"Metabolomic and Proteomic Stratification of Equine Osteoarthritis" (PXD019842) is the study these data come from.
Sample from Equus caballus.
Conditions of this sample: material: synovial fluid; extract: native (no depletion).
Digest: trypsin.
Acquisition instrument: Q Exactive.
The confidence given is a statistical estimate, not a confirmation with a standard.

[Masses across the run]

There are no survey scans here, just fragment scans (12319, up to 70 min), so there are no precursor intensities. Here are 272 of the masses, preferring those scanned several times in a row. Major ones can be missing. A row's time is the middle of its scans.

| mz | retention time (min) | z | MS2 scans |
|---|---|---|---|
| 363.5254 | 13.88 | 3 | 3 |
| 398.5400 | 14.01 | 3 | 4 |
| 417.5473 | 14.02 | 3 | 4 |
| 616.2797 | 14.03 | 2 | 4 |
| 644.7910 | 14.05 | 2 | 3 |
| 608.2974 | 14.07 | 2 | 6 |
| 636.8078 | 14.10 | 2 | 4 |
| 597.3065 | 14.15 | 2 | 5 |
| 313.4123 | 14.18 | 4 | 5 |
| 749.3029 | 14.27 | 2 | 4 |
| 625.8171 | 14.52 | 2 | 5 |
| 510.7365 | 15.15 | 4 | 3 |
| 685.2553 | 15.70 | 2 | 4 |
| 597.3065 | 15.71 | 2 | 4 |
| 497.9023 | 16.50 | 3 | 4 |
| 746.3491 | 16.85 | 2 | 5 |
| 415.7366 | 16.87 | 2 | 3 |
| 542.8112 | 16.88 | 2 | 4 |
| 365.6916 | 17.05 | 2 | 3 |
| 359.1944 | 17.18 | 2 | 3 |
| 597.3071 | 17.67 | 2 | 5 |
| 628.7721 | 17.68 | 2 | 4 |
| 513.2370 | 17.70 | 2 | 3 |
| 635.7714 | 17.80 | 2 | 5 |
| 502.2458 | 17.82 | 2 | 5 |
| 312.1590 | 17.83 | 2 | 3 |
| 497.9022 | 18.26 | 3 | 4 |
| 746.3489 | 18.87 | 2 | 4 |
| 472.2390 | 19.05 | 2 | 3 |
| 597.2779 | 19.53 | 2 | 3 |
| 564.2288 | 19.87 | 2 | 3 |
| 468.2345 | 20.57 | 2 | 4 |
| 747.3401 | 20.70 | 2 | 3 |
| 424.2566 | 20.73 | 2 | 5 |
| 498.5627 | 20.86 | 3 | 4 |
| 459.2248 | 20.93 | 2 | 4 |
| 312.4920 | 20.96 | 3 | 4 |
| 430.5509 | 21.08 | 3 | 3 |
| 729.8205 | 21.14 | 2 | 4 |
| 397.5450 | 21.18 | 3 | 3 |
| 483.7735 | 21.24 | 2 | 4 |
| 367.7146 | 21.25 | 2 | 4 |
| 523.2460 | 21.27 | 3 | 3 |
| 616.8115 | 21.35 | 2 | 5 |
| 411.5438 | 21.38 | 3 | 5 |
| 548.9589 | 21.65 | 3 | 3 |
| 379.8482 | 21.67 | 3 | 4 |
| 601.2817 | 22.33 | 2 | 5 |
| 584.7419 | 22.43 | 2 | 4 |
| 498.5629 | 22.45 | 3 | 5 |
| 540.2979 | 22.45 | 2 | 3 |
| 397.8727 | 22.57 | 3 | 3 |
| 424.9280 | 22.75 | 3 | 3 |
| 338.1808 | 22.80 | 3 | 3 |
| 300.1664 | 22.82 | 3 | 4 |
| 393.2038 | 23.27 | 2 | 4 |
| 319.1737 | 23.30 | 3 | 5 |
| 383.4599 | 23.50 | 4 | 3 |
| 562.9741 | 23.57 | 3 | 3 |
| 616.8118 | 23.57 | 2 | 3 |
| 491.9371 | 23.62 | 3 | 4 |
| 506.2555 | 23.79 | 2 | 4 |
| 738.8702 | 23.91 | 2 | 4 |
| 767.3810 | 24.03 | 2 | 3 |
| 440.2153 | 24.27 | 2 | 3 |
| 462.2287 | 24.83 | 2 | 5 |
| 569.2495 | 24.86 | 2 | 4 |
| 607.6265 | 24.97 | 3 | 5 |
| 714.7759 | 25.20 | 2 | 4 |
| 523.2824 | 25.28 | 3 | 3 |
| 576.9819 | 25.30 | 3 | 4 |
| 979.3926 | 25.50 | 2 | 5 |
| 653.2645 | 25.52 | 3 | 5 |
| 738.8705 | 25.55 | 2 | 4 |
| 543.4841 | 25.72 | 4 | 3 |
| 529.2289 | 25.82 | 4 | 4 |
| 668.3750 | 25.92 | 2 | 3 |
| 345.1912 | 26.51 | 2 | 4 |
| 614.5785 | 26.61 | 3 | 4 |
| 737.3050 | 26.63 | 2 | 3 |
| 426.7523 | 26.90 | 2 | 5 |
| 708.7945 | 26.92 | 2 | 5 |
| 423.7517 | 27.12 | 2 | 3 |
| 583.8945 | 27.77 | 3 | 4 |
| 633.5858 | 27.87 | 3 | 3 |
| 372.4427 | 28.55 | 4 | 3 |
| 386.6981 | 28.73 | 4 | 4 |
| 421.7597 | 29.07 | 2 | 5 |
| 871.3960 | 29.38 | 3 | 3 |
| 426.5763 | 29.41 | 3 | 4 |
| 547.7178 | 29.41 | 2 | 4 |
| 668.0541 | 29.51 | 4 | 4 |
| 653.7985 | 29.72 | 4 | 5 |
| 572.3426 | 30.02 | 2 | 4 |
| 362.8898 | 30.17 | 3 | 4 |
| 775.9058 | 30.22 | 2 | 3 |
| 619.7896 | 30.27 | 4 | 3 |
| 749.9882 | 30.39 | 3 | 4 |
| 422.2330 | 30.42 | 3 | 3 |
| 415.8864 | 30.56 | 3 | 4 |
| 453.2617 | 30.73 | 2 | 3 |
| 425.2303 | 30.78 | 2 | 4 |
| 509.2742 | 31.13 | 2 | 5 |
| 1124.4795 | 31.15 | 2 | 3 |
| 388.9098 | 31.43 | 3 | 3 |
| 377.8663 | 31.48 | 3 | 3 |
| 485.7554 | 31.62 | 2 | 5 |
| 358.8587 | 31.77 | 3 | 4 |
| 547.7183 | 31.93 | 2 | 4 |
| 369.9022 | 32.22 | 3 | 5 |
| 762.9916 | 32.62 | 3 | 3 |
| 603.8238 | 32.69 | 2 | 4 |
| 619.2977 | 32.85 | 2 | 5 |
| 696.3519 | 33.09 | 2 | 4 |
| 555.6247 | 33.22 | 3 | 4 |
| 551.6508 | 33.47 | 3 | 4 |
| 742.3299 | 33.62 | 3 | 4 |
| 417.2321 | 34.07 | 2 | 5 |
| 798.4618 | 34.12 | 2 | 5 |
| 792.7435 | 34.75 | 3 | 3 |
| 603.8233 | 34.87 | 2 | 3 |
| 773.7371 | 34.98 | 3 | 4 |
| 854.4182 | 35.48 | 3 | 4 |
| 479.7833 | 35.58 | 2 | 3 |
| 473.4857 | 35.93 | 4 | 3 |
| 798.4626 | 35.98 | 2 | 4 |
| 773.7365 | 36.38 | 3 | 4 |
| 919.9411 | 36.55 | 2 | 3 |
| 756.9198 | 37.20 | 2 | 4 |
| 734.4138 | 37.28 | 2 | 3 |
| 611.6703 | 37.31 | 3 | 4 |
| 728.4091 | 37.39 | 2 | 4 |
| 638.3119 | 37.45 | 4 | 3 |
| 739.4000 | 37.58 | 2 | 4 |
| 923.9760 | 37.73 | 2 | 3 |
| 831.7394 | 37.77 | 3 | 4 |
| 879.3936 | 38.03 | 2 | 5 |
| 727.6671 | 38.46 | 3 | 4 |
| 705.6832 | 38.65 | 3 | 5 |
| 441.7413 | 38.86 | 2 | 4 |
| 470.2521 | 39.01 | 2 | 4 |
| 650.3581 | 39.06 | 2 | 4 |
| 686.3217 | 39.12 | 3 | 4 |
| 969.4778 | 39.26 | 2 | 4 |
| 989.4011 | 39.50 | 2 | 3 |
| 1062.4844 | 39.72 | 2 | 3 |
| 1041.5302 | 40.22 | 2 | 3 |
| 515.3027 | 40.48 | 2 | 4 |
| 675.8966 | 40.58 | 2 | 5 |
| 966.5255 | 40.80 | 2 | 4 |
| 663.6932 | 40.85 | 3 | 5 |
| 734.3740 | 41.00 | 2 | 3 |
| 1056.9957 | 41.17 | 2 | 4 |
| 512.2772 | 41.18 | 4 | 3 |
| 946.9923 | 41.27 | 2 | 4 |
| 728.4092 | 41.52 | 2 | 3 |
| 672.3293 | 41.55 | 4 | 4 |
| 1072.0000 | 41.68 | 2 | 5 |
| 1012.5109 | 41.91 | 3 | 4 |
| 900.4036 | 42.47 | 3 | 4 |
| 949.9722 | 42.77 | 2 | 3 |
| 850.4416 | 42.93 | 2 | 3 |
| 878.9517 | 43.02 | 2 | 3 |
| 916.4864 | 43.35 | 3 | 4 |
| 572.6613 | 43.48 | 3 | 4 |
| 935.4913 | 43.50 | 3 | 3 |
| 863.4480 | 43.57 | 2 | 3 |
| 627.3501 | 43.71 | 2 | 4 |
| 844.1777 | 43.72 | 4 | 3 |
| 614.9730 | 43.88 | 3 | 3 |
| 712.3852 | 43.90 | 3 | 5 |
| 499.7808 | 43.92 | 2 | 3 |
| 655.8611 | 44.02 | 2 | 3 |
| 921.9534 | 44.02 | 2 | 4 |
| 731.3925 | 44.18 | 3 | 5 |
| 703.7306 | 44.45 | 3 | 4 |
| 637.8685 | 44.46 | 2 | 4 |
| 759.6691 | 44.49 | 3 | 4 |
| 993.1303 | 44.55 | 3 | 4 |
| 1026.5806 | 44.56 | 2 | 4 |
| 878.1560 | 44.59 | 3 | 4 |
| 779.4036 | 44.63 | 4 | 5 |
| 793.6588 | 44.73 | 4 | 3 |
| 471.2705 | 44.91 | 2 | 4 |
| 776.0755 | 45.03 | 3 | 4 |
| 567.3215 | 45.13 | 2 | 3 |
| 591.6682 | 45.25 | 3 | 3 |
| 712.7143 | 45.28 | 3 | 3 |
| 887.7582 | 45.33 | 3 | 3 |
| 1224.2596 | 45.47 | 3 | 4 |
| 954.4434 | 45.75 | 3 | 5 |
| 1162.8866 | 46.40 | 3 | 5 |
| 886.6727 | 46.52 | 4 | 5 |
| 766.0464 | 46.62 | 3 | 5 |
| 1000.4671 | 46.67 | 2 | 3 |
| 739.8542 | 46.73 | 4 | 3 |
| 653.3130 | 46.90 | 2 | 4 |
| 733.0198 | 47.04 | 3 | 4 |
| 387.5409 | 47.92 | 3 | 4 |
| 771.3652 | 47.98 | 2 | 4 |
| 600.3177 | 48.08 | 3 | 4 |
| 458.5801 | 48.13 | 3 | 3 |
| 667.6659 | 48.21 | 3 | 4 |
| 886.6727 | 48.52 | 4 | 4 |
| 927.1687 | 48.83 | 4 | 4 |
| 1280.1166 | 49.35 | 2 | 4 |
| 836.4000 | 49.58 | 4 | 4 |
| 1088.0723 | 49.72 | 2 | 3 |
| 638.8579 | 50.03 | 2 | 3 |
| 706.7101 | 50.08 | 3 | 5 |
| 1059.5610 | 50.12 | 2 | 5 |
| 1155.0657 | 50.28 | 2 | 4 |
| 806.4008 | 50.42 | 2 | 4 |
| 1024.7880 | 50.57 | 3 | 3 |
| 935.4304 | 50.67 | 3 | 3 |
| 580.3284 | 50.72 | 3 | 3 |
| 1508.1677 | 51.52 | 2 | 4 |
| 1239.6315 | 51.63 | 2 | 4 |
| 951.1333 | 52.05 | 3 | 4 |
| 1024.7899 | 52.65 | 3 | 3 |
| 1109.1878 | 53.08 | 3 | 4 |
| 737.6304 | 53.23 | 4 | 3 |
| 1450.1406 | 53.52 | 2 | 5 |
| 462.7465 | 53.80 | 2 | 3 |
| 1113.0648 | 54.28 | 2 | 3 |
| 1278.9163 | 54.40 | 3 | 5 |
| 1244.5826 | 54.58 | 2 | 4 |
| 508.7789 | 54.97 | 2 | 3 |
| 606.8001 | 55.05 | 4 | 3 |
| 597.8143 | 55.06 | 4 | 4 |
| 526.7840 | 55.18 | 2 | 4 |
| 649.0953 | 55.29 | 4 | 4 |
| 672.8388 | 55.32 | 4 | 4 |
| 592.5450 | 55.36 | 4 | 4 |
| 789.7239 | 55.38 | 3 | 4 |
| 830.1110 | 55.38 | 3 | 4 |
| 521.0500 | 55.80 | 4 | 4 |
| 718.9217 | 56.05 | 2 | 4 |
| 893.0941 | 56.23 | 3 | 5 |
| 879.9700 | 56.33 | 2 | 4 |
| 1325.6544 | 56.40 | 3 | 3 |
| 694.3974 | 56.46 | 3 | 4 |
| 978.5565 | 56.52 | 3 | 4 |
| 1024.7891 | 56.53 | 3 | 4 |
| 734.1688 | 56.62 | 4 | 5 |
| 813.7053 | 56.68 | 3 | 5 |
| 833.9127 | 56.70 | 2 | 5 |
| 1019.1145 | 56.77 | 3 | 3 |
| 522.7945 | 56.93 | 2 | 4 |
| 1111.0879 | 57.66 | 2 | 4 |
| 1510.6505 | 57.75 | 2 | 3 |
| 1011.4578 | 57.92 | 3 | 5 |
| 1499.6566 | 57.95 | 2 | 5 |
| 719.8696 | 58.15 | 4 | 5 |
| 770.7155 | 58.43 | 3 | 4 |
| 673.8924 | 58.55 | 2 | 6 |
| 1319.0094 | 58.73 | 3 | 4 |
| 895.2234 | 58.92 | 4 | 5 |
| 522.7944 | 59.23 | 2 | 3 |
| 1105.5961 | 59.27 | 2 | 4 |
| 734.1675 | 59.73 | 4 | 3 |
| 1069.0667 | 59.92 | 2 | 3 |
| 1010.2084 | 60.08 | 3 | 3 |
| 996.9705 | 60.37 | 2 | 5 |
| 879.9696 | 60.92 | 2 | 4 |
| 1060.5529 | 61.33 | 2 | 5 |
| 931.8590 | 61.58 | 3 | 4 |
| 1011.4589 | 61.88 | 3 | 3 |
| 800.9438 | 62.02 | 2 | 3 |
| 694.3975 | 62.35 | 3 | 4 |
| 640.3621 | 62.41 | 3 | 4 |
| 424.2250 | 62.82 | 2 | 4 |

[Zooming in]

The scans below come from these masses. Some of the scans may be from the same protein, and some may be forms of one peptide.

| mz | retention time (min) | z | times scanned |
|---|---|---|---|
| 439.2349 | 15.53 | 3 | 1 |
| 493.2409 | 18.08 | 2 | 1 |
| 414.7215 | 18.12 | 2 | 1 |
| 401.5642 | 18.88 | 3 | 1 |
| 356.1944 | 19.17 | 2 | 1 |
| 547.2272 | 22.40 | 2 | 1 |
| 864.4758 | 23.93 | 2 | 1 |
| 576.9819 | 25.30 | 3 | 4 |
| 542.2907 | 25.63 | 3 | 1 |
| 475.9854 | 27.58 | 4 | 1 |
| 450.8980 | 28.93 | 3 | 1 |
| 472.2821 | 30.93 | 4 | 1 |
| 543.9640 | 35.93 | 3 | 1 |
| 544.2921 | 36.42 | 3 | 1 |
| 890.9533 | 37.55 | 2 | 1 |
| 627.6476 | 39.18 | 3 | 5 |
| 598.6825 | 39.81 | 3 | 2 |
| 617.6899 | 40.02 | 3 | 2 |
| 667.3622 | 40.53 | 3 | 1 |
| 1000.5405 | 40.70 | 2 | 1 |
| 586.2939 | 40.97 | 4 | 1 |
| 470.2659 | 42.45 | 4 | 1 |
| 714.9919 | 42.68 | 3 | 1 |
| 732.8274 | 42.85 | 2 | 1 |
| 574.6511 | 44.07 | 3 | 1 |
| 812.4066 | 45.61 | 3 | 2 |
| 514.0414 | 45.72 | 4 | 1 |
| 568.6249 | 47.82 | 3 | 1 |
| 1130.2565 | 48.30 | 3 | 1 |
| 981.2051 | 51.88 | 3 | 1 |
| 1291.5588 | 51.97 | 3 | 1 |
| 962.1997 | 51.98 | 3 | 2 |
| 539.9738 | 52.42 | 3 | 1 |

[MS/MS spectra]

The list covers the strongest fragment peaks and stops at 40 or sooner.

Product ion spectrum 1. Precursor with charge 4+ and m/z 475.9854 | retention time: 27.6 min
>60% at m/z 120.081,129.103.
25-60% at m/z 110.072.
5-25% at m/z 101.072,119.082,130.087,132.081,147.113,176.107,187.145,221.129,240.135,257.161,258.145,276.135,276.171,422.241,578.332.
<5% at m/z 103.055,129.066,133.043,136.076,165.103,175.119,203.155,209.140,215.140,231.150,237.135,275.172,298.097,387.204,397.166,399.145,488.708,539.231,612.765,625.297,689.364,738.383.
What it could be:
1) [+57.0215]-VFTC[+57.0215]HVEHQQGVFQK, 35%
What each peak is:
mz,ion
101.072,Imm-Q
110.072,Imm-H
120.081,Imm-F
129.103,a1
130.087,y1-NH3
133.043,Imm-C(cam)
147.113,y1
209.140,int HV-CO
237.135,int HV
257.161,y2-H2O
258.145,y2-NH3
275.172,y2
276.135,int FQ
276.171,a2
298.097,int C[+57.0215]H
387.204,b3-H2O
397.166,int C[+57.0215]HV
399.145,int TC[+57.0215]H
422.241,y3
578.332,y5
689.364,y6-NH3

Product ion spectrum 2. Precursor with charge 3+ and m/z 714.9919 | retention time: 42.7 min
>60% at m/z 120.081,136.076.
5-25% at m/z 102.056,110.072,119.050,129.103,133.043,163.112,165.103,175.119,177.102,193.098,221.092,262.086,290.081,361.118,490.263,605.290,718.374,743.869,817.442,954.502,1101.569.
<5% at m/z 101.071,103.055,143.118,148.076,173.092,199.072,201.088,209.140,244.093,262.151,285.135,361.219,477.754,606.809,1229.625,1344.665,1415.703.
What it could be:
1) YGFC[+57.0215]EAADQFHVLDEVSR, 99%
What each peak is:
mz,ion
101.071,Imm-Q
102.056,Imm-E
110.072,Imm-H
120.081,Imm-F
133.043,Imm-C(cam)
136.076,Imm-Y
173.092,int EA-CO
175.119,y1
193.098,a2
201.088,int EA
221.092,b2
244.093,int DQ
262.086,int C[+57.0215]E-CO
262.151,y2
285.135,int FH
290.081,int C[+57.0215]E
361.118,int C[+57.0215]EA
361.219,y3
477.754,y8++
490.263,y4
605.290,y5
606.809,y10-NH3++
718.374,y6
743.869,y13++
817.442,y7
954.502,y8
1101.569,y9
1229.625,y10
1344.665,y11
1415.703,y12

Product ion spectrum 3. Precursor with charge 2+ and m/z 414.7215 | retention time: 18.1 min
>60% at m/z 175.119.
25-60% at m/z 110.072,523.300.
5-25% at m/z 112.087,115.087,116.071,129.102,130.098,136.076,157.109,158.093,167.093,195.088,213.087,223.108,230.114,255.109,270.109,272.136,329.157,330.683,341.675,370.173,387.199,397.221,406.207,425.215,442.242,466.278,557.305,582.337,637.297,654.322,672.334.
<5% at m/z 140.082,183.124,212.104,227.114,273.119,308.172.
What it could be:
1) RDLPDGR, 45%
What each peak is:
mz,ion
112.087,Imm-R-NH3
157.109,y1-H2O
158.093,y1-NH3
175.119,y1
255.109,b2-NH3
270.109,int PDG
272.136,b2
329.157,y3-H2O
406.207,parent-NH3++
557.305,y5
637.297,b6-NH3
654.322,b6
672.334,y6

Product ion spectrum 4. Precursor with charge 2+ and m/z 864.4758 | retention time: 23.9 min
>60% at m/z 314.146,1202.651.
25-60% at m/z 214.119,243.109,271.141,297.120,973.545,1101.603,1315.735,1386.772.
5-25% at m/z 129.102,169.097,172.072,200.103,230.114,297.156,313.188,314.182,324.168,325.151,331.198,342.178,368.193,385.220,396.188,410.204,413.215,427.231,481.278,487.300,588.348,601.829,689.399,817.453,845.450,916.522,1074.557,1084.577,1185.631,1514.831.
What it could be:
1) VNGAAITQGVQTTRPSK, 99%
What each peak is:
mz,ion
129.102,y1-H2O
172.072,int NG
200.103,int GAA
214.119,b2
230.114,int TQ
243.109,int NGA
271.141,b3
313.188,y3-H2O
314.146,int NGAA
314.182,a4
324.168,b4-H2O
325.151,b4-NH3
331.198,y3
342.178,b4
385.220,a5
396.188,b5-NH3
413.215,b5
487.300,y4
588.348,y5
601.829,y11++
689.399,y6
817.453,y7
916.522,y8
973.545,y9
1084.577,y10-NH3
1101.603,y10
1185.631,y11-NH3
1202.651,y11
1315.735,y12
1386.772,y13
1514.831,y15

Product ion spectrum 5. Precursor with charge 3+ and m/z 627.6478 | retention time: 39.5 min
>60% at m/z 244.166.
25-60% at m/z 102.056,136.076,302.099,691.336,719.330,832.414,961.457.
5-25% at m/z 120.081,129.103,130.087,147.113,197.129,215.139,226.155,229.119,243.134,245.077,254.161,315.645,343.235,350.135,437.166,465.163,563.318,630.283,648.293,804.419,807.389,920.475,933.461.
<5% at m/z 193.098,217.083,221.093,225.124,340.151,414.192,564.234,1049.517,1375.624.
What it could be:
1) RPC[+57.0215]FSALELDEGYVPK, 99%
What each peak is:
mz,ion
102.056,Imm-E
120.081,Imm-F
129.103,y1-H2O
130.087,y1-NH3
136.076,Imm-Y
147.113,y1
193.098,int GY-CO
197.129,int VP
215.139,int LE-CO
217.083,int DE-CO
221.093,int GY
225.124,int LE-H2O
226.155,y2-H2O
229.119,int LD
243.134,int LE
244.166,y2
245.077,int DE
254.161,b2
302.099,int DEG
315.645,b5-H2O++
343.235,y3
350.135,int EGY
414.192,b3
465.163,int DEGY
563.318,y5
630.283,b5-H2O
648.293,b5
691.336,a6
719.330,b6
804.419,a7
807.389,y7
832.414,b7
920.475,y8
933.461,a8
961.457,b8
1049.517,y9
1375.624,b12

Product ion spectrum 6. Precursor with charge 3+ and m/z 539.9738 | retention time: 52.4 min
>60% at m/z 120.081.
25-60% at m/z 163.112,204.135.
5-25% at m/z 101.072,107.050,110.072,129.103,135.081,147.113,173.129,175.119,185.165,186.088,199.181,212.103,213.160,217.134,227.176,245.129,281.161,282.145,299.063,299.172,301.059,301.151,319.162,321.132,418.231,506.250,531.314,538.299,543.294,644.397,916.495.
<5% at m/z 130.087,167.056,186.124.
What it could be:
1) QGIPFFGQVLLVDGK, 99%
What each peak is:
mz,ion
101.072,a1
120.081,Imm-F
129.103,y1-H2O
130.087,y1-NH3
147.113,y1
185.165,int VL-CO
186.088,b2
186.124,y2-H2O
199.181,int LL-CO
204.135,y2
213.160,int VL
217.134,int PF-CO
227.176,int LL
245.129,int PF
281.161,b3-H2O
282.145,b3-NH3
299.172,b3
301.151,y3-H2O
319.162,y3
418.231,y4
531.314,y5
543.294,b5
644.397,y6

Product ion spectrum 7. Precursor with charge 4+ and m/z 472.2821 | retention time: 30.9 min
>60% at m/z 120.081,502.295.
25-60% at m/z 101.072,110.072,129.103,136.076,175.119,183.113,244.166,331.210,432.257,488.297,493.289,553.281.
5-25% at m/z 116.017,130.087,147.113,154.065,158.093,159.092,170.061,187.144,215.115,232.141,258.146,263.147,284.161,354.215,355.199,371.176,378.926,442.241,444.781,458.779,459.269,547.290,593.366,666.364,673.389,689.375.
What it could be:
1) AQRPPRPLSPISTIQPK, 90%
What each peak is:
mz,ion
101.072,Imm-Q
129.103,y1-H2O
130.087,y1-NH3
147.113,y1
244.166,y2
354.215,y3-H2O
355.199,y3-NH3
458.779,b8++
493.289,b9-H2O++
502.295,b9++
673.389,y6

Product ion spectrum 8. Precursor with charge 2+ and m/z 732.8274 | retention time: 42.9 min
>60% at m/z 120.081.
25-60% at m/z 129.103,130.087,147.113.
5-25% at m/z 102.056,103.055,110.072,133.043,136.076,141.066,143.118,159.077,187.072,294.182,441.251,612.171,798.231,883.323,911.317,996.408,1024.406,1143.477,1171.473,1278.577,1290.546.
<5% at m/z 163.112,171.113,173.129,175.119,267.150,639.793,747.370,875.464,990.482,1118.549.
What it could be:
1) GEC[+57.0215]QDEGILFFK with a sodium ion in place of a proton (+21.982 Da) (unlocalised), 90%
What each peak is:
mz,ion
102.056,Imm-E
120.081,Imm-F
129.103,y1-H2O
130.087,y1-NH3
133.043,Imm-C(cam)
143.118,int GI-CO
147.113,y1
159.077,a2
171.113,int GI
187.072,b2
294.182,y2
441.251,y3
639.793,y10++
798.231,b7
875.464,y7
883.323,a8
911.317,b8
990.482,y8
996.408,a9
1024.406,b9
1118.549,y9
1143.477,a10
1171.473,b10
1278.577,y10

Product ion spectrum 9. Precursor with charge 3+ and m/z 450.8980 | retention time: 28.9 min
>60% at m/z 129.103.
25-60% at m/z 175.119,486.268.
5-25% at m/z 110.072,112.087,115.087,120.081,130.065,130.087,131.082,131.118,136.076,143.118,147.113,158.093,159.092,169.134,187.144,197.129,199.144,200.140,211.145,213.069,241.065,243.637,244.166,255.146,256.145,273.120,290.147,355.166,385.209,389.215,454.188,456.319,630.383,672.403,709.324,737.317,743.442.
What it could be:
1) C[+39.9949]PGRPWKPVDR, 70%
What each peak is:
mz,ion
112.087,Imm-R-NH3
158.093,y1-NH3
159.092,Imm-W
175.119,y1
213.069,a2
241.065,b2
243.637,y4++
273.120,y2-NH3
290.147,y2
389.215,y3
454.188,b4
486.268,y4
709.324,a6
737.317,b6

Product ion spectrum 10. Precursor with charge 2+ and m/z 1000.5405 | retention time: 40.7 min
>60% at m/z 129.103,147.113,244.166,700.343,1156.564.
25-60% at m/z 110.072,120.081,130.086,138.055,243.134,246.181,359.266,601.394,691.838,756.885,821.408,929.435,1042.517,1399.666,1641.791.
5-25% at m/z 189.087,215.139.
What it could be:
1) DTEGLRQELNKDLELVK, 99%
What each peak is:
mz,ion
129.103,y1-H2O
130.086,y1-NH3
147.113,y1
189.087,a2
215.139,int EL-CO
243.134,int EL
246.181,y2
359.266,y3
601.394,y5
691.838,b12-NH3++
700.343,b12++
756.885,b13++
821.408,b14++
929.435,b8
1042.517,b9
1156.564,b10
1399.666,b12
1641.791,b14

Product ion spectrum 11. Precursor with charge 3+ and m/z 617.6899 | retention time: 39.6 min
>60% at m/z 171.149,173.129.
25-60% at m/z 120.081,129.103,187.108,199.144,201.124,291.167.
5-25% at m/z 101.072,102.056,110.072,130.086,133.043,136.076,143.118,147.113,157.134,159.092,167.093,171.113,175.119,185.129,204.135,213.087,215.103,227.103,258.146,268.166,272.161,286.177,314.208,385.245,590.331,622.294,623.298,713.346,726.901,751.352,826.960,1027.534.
What it could be:
1) VVSILAIQH[+57.0215]KDWLSGK, 45%
2) VVSILAIQHK[+57.0215]DWLSGK, 20%
3) VVSILAIQHKD[+57.0215]WLSGK, 10%
What each peak is for the first candidate:
mz,ion
101.072,Imm-Q
110.072,Imm-H
129.103,y1-H2O
130.086,y1-NH3
147.113,y1
157.134,int LA-CO
159.092,Imm-W
171.149,a2
173.129,int SI-CO
185.129,int LA
187.108,y2-NH3
199.144,b2
201.124,int SI
204.135,y2
258.146,int LSG
268.166,b3-H2O
286.177,b3
291.167,y3
314.208,int SIL
385.245,int SILA
590.331,y5
726.901,y12++
826.960,y14++
1027.534,y8

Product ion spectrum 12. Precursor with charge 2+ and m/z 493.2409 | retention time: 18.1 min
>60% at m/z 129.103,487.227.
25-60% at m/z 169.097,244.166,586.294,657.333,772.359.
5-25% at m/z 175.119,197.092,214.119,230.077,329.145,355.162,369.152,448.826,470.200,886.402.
What it could be:
1) VNDAVTND[-18.0106]R, 70%
2) VNDAVT[-18.0106]NDR, 20%
What each peak is for the first candidate:
mz,ion
175.119,y1
197.092,b2-NH3
214.119,b2
230.077,int ND
329.145,b3
369.152,y3-NH3
470.200,y4-NH3
487.227,y4
586.294,y5
657.333,y6
772.359,y7
886.402,y8

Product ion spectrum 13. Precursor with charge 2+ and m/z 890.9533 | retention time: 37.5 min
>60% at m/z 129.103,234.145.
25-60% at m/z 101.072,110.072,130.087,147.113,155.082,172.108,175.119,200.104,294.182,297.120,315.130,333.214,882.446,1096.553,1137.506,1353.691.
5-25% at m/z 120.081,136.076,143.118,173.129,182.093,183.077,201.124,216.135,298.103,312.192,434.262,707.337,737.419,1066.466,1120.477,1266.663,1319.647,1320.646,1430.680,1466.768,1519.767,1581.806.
What it could be:
1) QADLSGITEEAPLTVSK + a sodium ion in place of a proton (+21.982 Da) (site open), 90%
What each peak is:
mz,ion
101.072,a1
129.103,y1-H2O
130.087,y1-NH3
147.113,y1
172.108,a2
173.129,int LS-CO
182.093,b2-H2O
183.077,b2-NH3
200.104,b2
201.124,int LS
216.135,y2-H2O
234.145,y2
294.182,int PLT-H2O
297.120,b3-H2O
298.103,b3-NH3
312.192,int PLT
315.130,b3
333.214,y3
434.262,y4
882.446,parent-NH3++
1066.466,b10
1096.553,y10
1120.477,b11-NH3
1137.506,b11
1266.663,y12
1353.691,y13
1430.680,b14-H2O
1466.768,y14
1581.806,y15

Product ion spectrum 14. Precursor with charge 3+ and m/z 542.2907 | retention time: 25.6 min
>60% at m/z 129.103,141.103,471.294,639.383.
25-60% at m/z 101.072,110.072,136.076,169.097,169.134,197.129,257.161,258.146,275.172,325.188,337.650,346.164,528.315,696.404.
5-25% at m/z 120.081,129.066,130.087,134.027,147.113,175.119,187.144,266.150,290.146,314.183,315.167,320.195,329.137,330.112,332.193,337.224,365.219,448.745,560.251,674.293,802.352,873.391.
What it could be:
1) C[+57.0215]K[+58.0055]VNNQALPAPVQK, 70%
What each peak is:
mz,ion
101.072,Imm-Q
129.103,y1-H2O
130.087,y1-NH3
147.113,y1
257.161,y2-H2O
258.146,y2-NH3
266.150,int PAP
275.172,y2
320.195,y6++
325.188,int PVQ
329.137,b5-NH3++
330.112,b2-NH3
337.650,b5++
365.219,int PAPV
471.294,y4
560.251,b4
639.383,y6
674.293,b5
802.352,b6
873.391,b7

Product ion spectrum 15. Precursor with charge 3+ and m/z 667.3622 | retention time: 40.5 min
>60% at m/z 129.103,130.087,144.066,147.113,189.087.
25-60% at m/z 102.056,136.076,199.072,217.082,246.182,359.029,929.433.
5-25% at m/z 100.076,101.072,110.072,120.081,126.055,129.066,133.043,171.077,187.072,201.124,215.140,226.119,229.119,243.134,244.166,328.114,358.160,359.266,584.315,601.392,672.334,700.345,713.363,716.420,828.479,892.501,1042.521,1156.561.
The same neutral mass as scan 10, in a different charge state and at about the same time. Shared peaks include scan 10's b8, b9, b10, b12++, y1, y2, y3 and y5.
What it could be:
1) DTEGLRQELNKDLELVK, 99%
What each peak is:
mz,ion
101.072,Imm-Q
102.056,Imm-E
129.103,y1-H2O
130.087,y1-NH3
147.113,y1
187.072,int EG
189.087,a2
199.072,b2-H2O
201.124,int DL-CO
215.140,int EL-CO
217.082,b2
229.119,int DL
243.134,int EL
246.182,y2
328.114,b3-H2O
358.160,int DLE
359.266,y3
601.392,y5
672.334,b6
700.345,b12++
716.420,y6
892.501,y15++
929.433,b8
1042.521,b9
1156.561,b10

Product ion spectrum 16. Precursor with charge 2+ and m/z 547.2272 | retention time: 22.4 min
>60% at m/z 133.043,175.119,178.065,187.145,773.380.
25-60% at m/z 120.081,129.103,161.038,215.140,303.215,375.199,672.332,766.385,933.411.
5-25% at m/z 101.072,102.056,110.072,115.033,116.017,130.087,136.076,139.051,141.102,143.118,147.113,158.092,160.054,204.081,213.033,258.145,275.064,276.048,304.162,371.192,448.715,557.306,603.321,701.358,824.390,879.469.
What it could be:
1) C[+57.0215]C[+57.0215]TDS[-18.0106]LAER, 85%
What each peak is:
mz,ion
102.056,Imm-E
133.043,a1
158.092,y1-NH3
175.119,y1
304.162,y2
375.199,y3
557.306,y5
672.332,y6
773.380,y7
933.411,y8

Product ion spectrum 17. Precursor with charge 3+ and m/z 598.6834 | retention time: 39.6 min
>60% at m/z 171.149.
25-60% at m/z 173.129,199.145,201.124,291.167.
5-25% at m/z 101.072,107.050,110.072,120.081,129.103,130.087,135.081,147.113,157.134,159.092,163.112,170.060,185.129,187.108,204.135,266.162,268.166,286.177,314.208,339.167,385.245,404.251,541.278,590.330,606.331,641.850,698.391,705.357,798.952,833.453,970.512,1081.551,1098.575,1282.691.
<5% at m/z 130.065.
What it could be:
1) VVSILAIQHKDWLSGK, 99%
What each peak is:
mz,ion
101.072,Imm-Q
110.072,Imm-H
129.103,y1-H2O
130.087,y1-NH3
147.113,y1
157.134,int LA-CO
159.092,Imm-W
171.149,a2
173.129,int SI-CO
185.129,int LA
187.108,y2-NH3
199.145,b2
201.124,int SI
204.135,y2
266.162,int HK
268.166,b3-H2O
286.177,b3
291.167,y3
314.208,int SIL
385.245,int SILA
404.251,y4
541.278,y9-NH3++
590.330,y5
606.331,y10++
641.850,y11++
698.391,y12++
705.357,y6
833.453,y7
970.512,y8
1081.551,y9-NH3
1098.575,y9
1282.691,y11

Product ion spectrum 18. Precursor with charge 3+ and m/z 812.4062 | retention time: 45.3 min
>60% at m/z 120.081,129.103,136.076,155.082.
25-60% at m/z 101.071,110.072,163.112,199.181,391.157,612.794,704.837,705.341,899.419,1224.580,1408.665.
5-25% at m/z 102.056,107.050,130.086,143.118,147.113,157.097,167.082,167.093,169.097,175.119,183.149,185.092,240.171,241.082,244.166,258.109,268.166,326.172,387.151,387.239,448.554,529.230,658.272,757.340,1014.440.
What it could be:
1) LLQEEFPGIPSPLDAAVEC[+57.0215]H[+57.0215]R, 40%
What each peak is:
mz,ion
101.071,Imm-Q
102.056,Imm-E
110.072,Imm-H
120.081,Imm-F
175.119,y1
199.181,a2
258.109,int DAA
268.166,int PGI
326.172,int PLD
387.151,int QEE
529.230,y3
612.794,y10++
658.272,y4
704.837,y12++
705.341,y12++ isotope
757.340,y5
899.419,y7
1014.440,y8
1224.580,y10
1408.665,y12

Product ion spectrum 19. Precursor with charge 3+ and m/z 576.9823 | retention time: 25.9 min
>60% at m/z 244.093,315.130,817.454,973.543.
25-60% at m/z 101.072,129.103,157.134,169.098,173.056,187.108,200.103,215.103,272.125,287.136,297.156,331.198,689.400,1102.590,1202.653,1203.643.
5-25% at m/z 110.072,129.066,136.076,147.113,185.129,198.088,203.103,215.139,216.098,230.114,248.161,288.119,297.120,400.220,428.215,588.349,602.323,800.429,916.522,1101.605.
Compared with scan 4, this peptide measures about 0.99 Da heavier. The peaks in common include that scan's y3, y5, y6, y7, y8, y9, y10 and y11. Shifted by that mass: that scan's b2 to 215.103, b3 to 272.125.
What it could be:
1) VN[+0.9840]GAAITQGVQTTRPSK, 99%
What each peak is:
mz,ion
101.072,Imm-Q
129.103,y1-H2O
147.113,y1
187.108,a2
200.103,int GAA
215.103,b2
244.093,int N[+0.9840]GA
272.125,b3
287.136,int TQG
315.130,int N[+0.9840]GAA
331.198,y3
400.220,int ITQG
588.349,y5
689.400,y6
800.429,y7-NH3
817.454,y7
916.522,y8
973.543,y9
1101.605,y10
1202.653,y11

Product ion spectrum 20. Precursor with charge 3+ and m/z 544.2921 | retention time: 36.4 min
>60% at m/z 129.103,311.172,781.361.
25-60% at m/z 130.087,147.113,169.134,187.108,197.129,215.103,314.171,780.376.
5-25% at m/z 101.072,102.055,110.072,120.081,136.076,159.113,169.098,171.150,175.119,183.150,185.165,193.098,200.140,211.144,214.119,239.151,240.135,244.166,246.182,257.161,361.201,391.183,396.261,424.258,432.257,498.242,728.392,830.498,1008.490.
What it could be:
1) VDVLPVNLPGEHGQ[+0.9840]R, 80%
What each peak is:
mz,ion
102.055,Imm-E
110.072,Imm-H
175.119,y1
187.108,a2
215.103,b2
311.172,int PVN
314.171,b3
391.183,y7++
424.258,int LPVN
498.242,y4
781.361,y7
1008.490,y9

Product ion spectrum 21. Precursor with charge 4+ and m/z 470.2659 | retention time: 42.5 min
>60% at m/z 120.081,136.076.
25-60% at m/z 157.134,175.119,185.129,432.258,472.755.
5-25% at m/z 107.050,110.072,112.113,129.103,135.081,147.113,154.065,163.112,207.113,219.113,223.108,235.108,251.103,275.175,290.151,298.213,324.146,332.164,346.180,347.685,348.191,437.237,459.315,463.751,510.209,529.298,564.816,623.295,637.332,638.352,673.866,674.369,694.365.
What it could be:
1) ALLAYAFALAGNQDKRR, 99%
What each peak is:
mz,ion
120.081,Imm-F
136.076,Imm-Y
157.134,a2
175.119,y1
185.129,b2
207.113,int AY-CO
219.113,int AF
235.108,int AY
290.151,int AFA
298.213,b3
348.191,int LAY
437.237,y7++
459.315,y3
463.751,y8-H2O++
472.755,y8++
529.298,y9++
564.816,y10++
638.352,y11++
673.866,y12++
674.369,y12++ isotope

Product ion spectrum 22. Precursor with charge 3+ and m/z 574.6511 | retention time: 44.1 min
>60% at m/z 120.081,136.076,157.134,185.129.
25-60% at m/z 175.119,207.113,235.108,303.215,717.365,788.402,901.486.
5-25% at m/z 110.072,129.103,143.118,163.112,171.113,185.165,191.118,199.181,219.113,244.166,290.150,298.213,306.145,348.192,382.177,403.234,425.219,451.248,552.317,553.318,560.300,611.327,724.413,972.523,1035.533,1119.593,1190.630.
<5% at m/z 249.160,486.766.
Compared with scan 21, this peptide measures about 156.10 Da lighter. Shared peaks include that scan's b2, b3 and y1. Moved by the same mass, divided by the ion's charge: scan 21's y3 to 303.215 (y2 here), y9++ to 451.248 (y8++ here), y10++ to 486.766 (y9++ here), y11++ to 560.300 (y10++ here).
What it could be:
1) ALLAYAFALAGNQDKR, 99%
What each peak is:
mz,ion
120.081,Imm-F
136.076,Imm-Y
157.134,a2
175.119,y1
185.129,b2
191.118,int AF-CO
207.113,int AY-CO
219.113,int AF
235.108,int AY
290.150,int AFA
298.213,b3
303.215,y2
306.145,int AYA
348.192,int LAY
382.177,int YAF
403.234,int AFAL
451.248,y8++
486.766,y9++
560.300,y10++
717.365,y6
788.402,y7
901.486,y8
972.523,y9
1119.593,y10
1190.630,y11

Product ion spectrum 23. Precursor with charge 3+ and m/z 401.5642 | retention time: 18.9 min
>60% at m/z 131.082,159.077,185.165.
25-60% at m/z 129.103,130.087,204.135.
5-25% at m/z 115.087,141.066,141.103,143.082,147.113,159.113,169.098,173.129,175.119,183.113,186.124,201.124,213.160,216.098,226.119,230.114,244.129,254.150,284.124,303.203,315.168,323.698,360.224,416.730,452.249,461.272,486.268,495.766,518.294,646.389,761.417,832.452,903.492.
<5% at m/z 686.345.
What it could be:
1) VLSAADK[+57.0215]TNVK, 70%
What each peak is:
mz,ion
129.103,y1-H2O
130.087,y1-NH3
147.113,y1
185.165,a2
213.160,b2
230.114,int SAA
315.168,int TNV
323.698,y5++
360.224,y3
416.730,y7++
452.249,y8++
461.272,y4
495.766,y9++
646.389,y5
761.417,y6
832.452,y7
903.492,y8

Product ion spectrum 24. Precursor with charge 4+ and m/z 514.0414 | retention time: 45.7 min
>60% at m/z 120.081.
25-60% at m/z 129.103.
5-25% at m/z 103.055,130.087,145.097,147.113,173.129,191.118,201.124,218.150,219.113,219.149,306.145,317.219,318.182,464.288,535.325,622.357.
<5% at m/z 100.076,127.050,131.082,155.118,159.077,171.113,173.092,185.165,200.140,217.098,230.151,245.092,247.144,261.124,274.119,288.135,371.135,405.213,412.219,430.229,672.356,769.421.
What it could be:
1) ATKEQ[+0.9840]LKTVLGNFSAFVAK, 75%
2) ATKEQLKTVLGN[+0.9840]FSAFVAK, 15%
What each peak is for the first candidate:
mz,ion
120.081,Imm-F
129.103,y1-H2O
130.087,y1-NH3
131.082,int SA-CO
145.097,a2
147.113,y1
159.077,int SA
171.113,int LG
173.092,b2
191.118,int AF-CO
200.140,y2-H2O
201.124,y2-NH3
218.150,y2
219.113,int AF
219.149,int FV-CO
230.151,int TK
247.144,int FV
288.135,int FSA-H2O
306.145,int FSA
317.219,y3
318.182,int AFV
405.213,int SAFV
412.219,b4-H2O
430.229,b4
464.288,y4
535.325,y5
622.357,y6
672.356,b6
769.421,y7

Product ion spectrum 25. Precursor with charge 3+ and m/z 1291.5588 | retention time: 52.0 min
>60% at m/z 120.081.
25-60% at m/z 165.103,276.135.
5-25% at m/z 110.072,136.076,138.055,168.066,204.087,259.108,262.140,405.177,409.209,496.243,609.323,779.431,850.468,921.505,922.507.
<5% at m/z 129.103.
What it could be:
1) FQEDTC[+57.0215]YGDAGSAFVIHDEEDDTWYAAGILSFDK, 90%
What each peak is:
mz,ion
110.072,Imm-H
120.081,Imm-F
129.103,y1-H2O
136.076,Imm-Y
259.108,b2-NH3
262.140,y2
276.135,b2
405.177,b3
409.209,y3
496.243,y4
609.323,y5
779.431,y7
850.468,y8
921.505,y9
922.507,y9 isotope

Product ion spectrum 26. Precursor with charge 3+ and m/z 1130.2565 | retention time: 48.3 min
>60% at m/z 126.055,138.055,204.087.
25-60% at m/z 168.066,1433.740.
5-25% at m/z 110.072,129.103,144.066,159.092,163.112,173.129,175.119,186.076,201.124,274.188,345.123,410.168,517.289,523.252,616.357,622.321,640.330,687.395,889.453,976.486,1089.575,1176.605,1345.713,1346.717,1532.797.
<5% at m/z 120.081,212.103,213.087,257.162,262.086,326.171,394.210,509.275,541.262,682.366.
What it could be:
1) ESGPGLVKPSQTLSLTC[+57.0215]TVSGLSLSSN[+0.9840]AVGWVR, 90%
What each peak is:
mz,ion
159.092,Imm-W
175.119,y1
212.103,int GPG
257.162,y2-NH3
274.188,y2
410.168,b5-H2O
517.289,y4
523.252,b6-H2O
541.262,b6
616.357,y5
622.321,b7-H2O
640.330,b7
682.366,b14-H2O++
687.395,y6
889.453,y8
976.486,y9
1089.575,y10
1176.605,y11
1346.717,y13
1433.740,y14
1532.797,y15

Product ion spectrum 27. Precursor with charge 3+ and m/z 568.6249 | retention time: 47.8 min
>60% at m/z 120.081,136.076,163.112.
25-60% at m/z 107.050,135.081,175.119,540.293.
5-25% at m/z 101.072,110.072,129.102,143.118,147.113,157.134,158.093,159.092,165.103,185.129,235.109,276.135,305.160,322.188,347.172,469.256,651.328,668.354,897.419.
What it could be:
1) FQAIAYLNDQAFFR, 99%
What each peak is:
mz,ion
101.072,Imm-Q
120.081,Imm-F
136.076,Imm-Y
157.134,int AI-CO
158.093,y1-NH3
175.119,y1
185.129,int AI
235.109,int AY
276.135,b2
305.160,y2-NH3
322.188,y2
347.172,b3
469.256,y3
540.293,y4
651.328,y5-NH3
668.354,y5
897.419,y7

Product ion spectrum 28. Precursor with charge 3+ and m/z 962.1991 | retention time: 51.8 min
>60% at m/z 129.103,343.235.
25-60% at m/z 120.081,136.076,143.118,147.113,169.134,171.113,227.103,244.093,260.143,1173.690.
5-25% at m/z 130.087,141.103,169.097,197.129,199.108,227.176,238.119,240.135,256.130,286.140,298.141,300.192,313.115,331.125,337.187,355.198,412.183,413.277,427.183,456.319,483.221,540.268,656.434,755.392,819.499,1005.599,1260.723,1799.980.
What it could be:
1) AVDQSVLLMKPEAELSPASVYSLLPVK, 90%
What each peak is:
mz,ion
129.103,y1-H2O
130.087,y1-NH3
136.076,Imm-Y
141.103,int PA-CO
143.118,a2
147.113,y1
169.097,int PA
169.134,int PV-CO
171.113,b2
197.129,int PV
199.108,int PE-CO
227.103,int PE
227.176,int LL
238.119,int SPA-H2O
244.093,int DQ
256.130,int SPA
260.143,int MK
286.140,b3
298.141,int PEA
300.192,int SVL
313.115,int DQS-H2O
331.125,int DQS
337.187,int KPE-H2O
343.235,y3
355.198,int KPE
413.277,int SVLL
427.183,int PEAE
456.319,y4
483.221,b5-H2O
540.268,int PEAEL
656.434,y6
819.499,y7
1005.599,y9
1173.690,y11
1260.723,y12
1799.980,y17

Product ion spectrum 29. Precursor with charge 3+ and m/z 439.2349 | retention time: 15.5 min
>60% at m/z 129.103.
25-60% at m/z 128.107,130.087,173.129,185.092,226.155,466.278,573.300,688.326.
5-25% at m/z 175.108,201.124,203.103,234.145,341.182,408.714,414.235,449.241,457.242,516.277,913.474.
What it could be:
1) VTTTPKN[+0.9840]GPGQSK, 99%
What each peak is:
mz,ion
129.103,y1-H2O
130.087,y1-NH3
173.129,a2
175.108,int TT-CO
185.092,int TT-H2O
201.124,b2
203.103,int TT
226.155,int PK
234.145,y2
341.182,int PKN[+0.9840]
408.714,y8++
449.241,b9++
457.242,y9++
516.277,y5
573.300,y6
688.326,y7
913.474,y9

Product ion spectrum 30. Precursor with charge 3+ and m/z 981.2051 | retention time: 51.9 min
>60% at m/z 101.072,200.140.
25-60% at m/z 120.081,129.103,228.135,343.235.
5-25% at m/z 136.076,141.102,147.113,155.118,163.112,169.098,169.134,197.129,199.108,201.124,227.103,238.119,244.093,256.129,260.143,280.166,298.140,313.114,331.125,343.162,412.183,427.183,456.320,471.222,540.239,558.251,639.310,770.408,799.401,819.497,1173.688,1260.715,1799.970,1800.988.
What it could be:
1) [+57.0215]-AVDQSVLLMKPEAELSPASVYSLLPVK, 40%
What each peak is:
mz,ion
101.072,a1
129.103,y1-H2O
136.076,Imm-Y
141.102,int PA-CO
147.113,y1
169.098,int PA
169.134,int PV-CO
197.129,int PV
199.108,int PE-CO
200.140,a2
201.124,int LS
227.103,int PE
228.135,b2
238.119,int SPA-H2O
244.093,int DQ
256.129,int SPA
260.143,int MK
298.140,int PEA
313.114,int DQS-H2O
331.125,int DQS
343.162,b3
343.235,y3
427.183,int PEAE
456.320,y4
471.222,b4
540.239,b5-H2O
558.251,b5
639.310,b6-H2O
770.408,b7
819.497,y7
1173.688,y11
1260.715,y12
1799.970,y17
1800.988,y17 isotope

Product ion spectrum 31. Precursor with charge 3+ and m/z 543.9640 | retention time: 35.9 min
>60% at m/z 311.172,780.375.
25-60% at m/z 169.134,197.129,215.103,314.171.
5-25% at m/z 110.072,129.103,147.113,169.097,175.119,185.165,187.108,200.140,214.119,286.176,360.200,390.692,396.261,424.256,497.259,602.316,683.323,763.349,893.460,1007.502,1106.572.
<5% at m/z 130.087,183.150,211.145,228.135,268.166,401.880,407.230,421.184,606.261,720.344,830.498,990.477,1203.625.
What it could be:
1) VDVLPVNLPGEHGQR, 99%
What each peak is:
mz,ion
110.072,Imm-H
169.134,int PV-CO
175.119,y1
183.150,int LP-CO
187.108,a2
197.129,int PV
200.140,int NL-CO
211.145,int LP
214.119,int VN
215.103,b2
228.135,int NL
268.166,int LPG
286.176,a3
311.172,int PVN
314.171,b3
360.200,y3
390.692,y7++
421.184,int PGEH
424.256,int LPVN
497.259,y4
602.316,y11++
606.261,int PGEHGQ
683.323,y6
763.349,y7-NH3
780.375,y7
893.460,y8
990.477,y9-NH3
1007.502,y9
1106.572,y10
1203.625,y11

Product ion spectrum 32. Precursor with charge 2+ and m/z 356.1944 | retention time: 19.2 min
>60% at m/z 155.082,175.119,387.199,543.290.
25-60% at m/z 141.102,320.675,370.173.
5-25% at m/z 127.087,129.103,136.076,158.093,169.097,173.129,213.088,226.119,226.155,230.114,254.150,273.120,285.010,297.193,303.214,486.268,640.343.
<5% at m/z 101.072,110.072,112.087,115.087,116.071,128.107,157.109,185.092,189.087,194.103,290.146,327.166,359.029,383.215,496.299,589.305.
What it could be:
1) VS[-18.0106]GVPDR, 85%
What each peak is:
mz,ion
112.087,Imm-R-NH3
141.102,a2
157.109,y1-H2O
158.093,y1-NH3
169.097,b2
175.119,y1
185.092,int PD-CO
213.088,int PD
226.119,b3
254.150,int GVP
273.120,y2-NH3
290.146,y2
370.173,y3-NH3
387.199,y3
486.268,y4
543.290,y5

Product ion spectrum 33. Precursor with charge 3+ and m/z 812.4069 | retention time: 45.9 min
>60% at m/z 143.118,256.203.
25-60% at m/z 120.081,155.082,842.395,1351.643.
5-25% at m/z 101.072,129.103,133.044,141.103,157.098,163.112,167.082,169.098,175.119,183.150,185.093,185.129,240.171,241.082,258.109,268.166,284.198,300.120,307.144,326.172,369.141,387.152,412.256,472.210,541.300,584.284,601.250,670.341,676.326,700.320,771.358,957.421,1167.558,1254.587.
What it could be:
1) [+57.0215]-LLQEEFPGIPSPLDAAVEC[+57.0215]HR, 75%
What each peak is:
mz,ion
101.072,Imm-Q
120.081,Imm-F
133.044,Imm-C(cam)
143.118,a1
155.082,int PG
157.098,int PS-CO
167.082,int PS-H2O
175.119,y1
185.093,int PS
256.203,a2
258.109,int QE
268.166,int PGI
284.198,b2
326.172,int PLD
369.141,int QEE-H2O
387.152,int QEE
412.256,b3
472.210,y3
541.300,b4
584.284,y10++
601.250,y4
670.341,b5
676.326,y12++
700.320,y5
771.358,y6
842.395,y7
957.421,y8
1167.558,y10
1254.587,y11
1351.643,y12

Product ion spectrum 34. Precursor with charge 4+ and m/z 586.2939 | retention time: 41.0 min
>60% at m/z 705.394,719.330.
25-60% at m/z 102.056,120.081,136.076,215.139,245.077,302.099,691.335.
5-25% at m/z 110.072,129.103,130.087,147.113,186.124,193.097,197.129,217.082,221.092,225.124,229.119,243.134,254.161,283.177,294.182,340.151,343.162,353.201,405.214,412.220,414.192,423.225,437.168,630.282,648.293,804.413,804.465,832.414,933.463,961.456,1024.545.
Against scan 5, the neutral mass is about 461.22 Da heavier. Shared peaks include scan 5's b2, b3, b5, b6, b7, b8 and y1. Moved by the same mass: that scan's y2 to 705.394 (y5 here), y3 to 804.465 (y6 here), y5 to 1024.545 (y8 here).
What it could be:
1) RPC[+57.0215]FSALELDEGYVPK[+57.0215]EFK, 70%
What each peak is:
mz,ion
102.056,Imm-E
120.081,Imm-F
129.103,y1-H2O
130.087,y1-NH3
136.076,Imm-Y
147.113,y1
193.097,int GY-CO
197.129,int VP
215.139,int LE-CO
217.082,int DE-CO
221.092,int GY
225.124,int LE-H2O
229.119,int LD
243.134,int LE
245.077,int DE
254.161,b2
283.177,int PK[+57.0215]
294.182,y2
302.099,int DEG
353.201,y5++
405.214,y3-H2O
412.220,int PK[+57.0215]E
414.192,b3
423.225,y3
630.282,b5-H2O
648.293,b5
691.335,a6
705.394,y5
719.330,b6
804.465,y6
832.414,b7
933.463,a8
961.456,b8
1024.545,y8

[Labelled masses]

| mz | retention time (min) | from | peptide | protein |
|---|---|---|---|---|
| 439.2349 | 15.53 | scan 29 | VTTTPKN[+0.9840]GPGQSK | FN1 |
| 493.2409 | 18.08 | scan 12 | VNDAVTND[-18.0106]R (site uncertain) | a variant or close relative of IGL |
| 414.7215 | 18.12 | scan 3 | RDLPDGR (only a guess) | - |
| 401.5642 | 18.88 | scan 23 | VLSAADK[+57.0215]TNVK (uncertain) | HBA (or a close relative), if the peptide is right |
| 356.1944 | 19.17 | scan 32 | VS[-18.0106]GVPDR | a variant or close relative of IGL |
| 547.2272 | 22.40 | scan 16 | C[+57.0215]C[+57.0215]TDS[-18.0106]LAER | ALB |
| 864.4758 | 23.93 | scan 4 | VNGAAITQGVQTTRPSK | IGL |
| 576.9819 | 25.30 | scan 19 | VN[+0.9840]GAAITQGVQTTRPSK | IGL |
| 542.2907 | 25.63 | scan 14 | C[+57.0215]K[+58.0055]VNNQALPAPVQK (uncertain) | a variant or close relative of IGHM, if the peptide is right |
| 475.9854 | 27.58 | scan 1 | [+57.0215]-VFTC[+57.0215]HVEHQQGVFQK (only a guess) | IGHM, if the peptide is right |
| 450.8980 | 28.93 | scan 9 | C[+39.9949]PGRPWKPVDR (uncertain) | KNG1, if the peptide is right |
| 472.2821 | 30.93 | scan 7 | AQRPPRPLSPISTIQPK | C8G |
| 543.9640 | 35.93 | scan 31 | VDVLPVNLPGEHGQR | FN1 |
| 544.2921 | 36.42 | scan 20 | VDVLPVNLPGEHGQ[+0.9840]R (uncertain) | FN1, if the peptide is right |
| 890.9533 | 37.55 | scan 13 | QADLSGITEEAPLTVSK plus a sodium ion in place of a proton (+21.982 Da), site not determined | a variant or close relative of SERPINA1 |
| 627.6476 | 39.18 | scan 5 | RPC[+57.0215]FSALELDEGYVPK | ALB |
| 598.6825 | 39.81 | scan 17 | VVSILAIQHKDWLSGK | IGHM |
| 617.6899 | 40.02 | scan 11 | VVSILAIQH[+57.0215]KDWLSGK (only a guess) | IGHM, if the peptide is right |
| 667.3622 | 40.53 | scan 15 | DTEGLRQELNKDLELVK | APOA1 |
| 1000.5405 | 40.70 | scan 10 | DTEGLRQELNKDLELVK | APOA1 |
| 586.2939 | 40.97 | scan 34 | RPC[+57.0215]FSALELDEGYVPK[+57.0215]EFK (uncertain) | ALB, if the peptide is right |
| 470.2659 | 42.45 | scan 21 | ALLAYAFALAGNQDKRR | A2M |
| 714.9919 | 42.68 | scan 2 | YGFC[+57.0215]EAADQFHVLDEVSR | C8G |
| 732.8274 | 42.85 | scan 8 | GEC[+57.0215]QDEGILFFK + a sodium ion in place of a proton (+21.982 Da) (site open) | HPX |
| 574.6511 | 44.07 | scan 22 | ALLAYAFALAGNQDKR | A2M |
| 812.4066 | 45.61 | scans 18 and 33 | [+57.0215]-LLQEEFPGIPSPLDAAVEC[+57.0215]HR (uncertain) | HPX, if the peptide is right |
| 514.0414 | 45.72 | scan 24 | ATKEQ[+0.9840]LKTVLGNFSAFVAK (site uncertain) | ALB |
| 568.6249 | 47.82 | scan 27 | FQAIAYLNDQAFFR | AZGP1 |
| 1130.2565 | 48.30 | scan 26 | ESGPGLVKPSQTLSLTC[+57.0215]TVSGLSLSSN[+0.9840]AVGWVR | a variant or close relative of IGHM |
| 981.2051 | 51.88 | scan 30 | [+57.0215]-AVDQSVLLMKPEAELSPASVYSLLPVK (only a guess) | A2M, if the peptide is right |
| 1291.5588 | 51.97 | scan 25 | FQEDTC[+57.0215]YGDAGSAFVIHDEEDDTWYAAGILSFDK | Haptoglobin (F6XWM5) |
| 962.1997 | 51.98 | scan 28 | AVDQSVLLMKPEAELSPASVYSLLPVK | A2M |
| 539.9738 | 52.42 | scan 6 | QGIPFFGQVLLVDGK | A2M |

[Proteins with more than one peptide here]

- Scans 2 and 7: 2 peptides of TNF receptor associated factor 2 (C8G, F6Y0C1). These scans cover residues 499-515 and 647-664 of its 664 residues.
- Scans 5, 16 and 24: 3 peptides of Albumin (ALB, P35747). These scans cover residues 499-523 and 562-580 of its 607 residues. Scan 34 may belong here too.
- Scans 6, 21, 22 and 28: 4 peptides of Alpha-2-macroglobulin (A2M, F6RI47). These scans cover residues 361-375, 599-625 and 1151-1167 of its 1476 residues. Scan 30 may belong here too.
- Scans 12 and 32: 2 peptides of Immmunoglobulin lambda light chain variable region (IGL, A0A0A1E6K4) or of its close relatives.
- Scans 17 and 26: 2 peptides of Immunoglobulin heavy constant mu (IGHM, A0A5F5PLA4) or of its close relatives. Scans 11 and 14 may belong here too.
- Scans 29 and 31: 2 peptides of Fibronectin (FN1, Q28377). These scans cover residues 939-953 and 1665-1677 of its 2477 residues. Scan 20 may belong here too.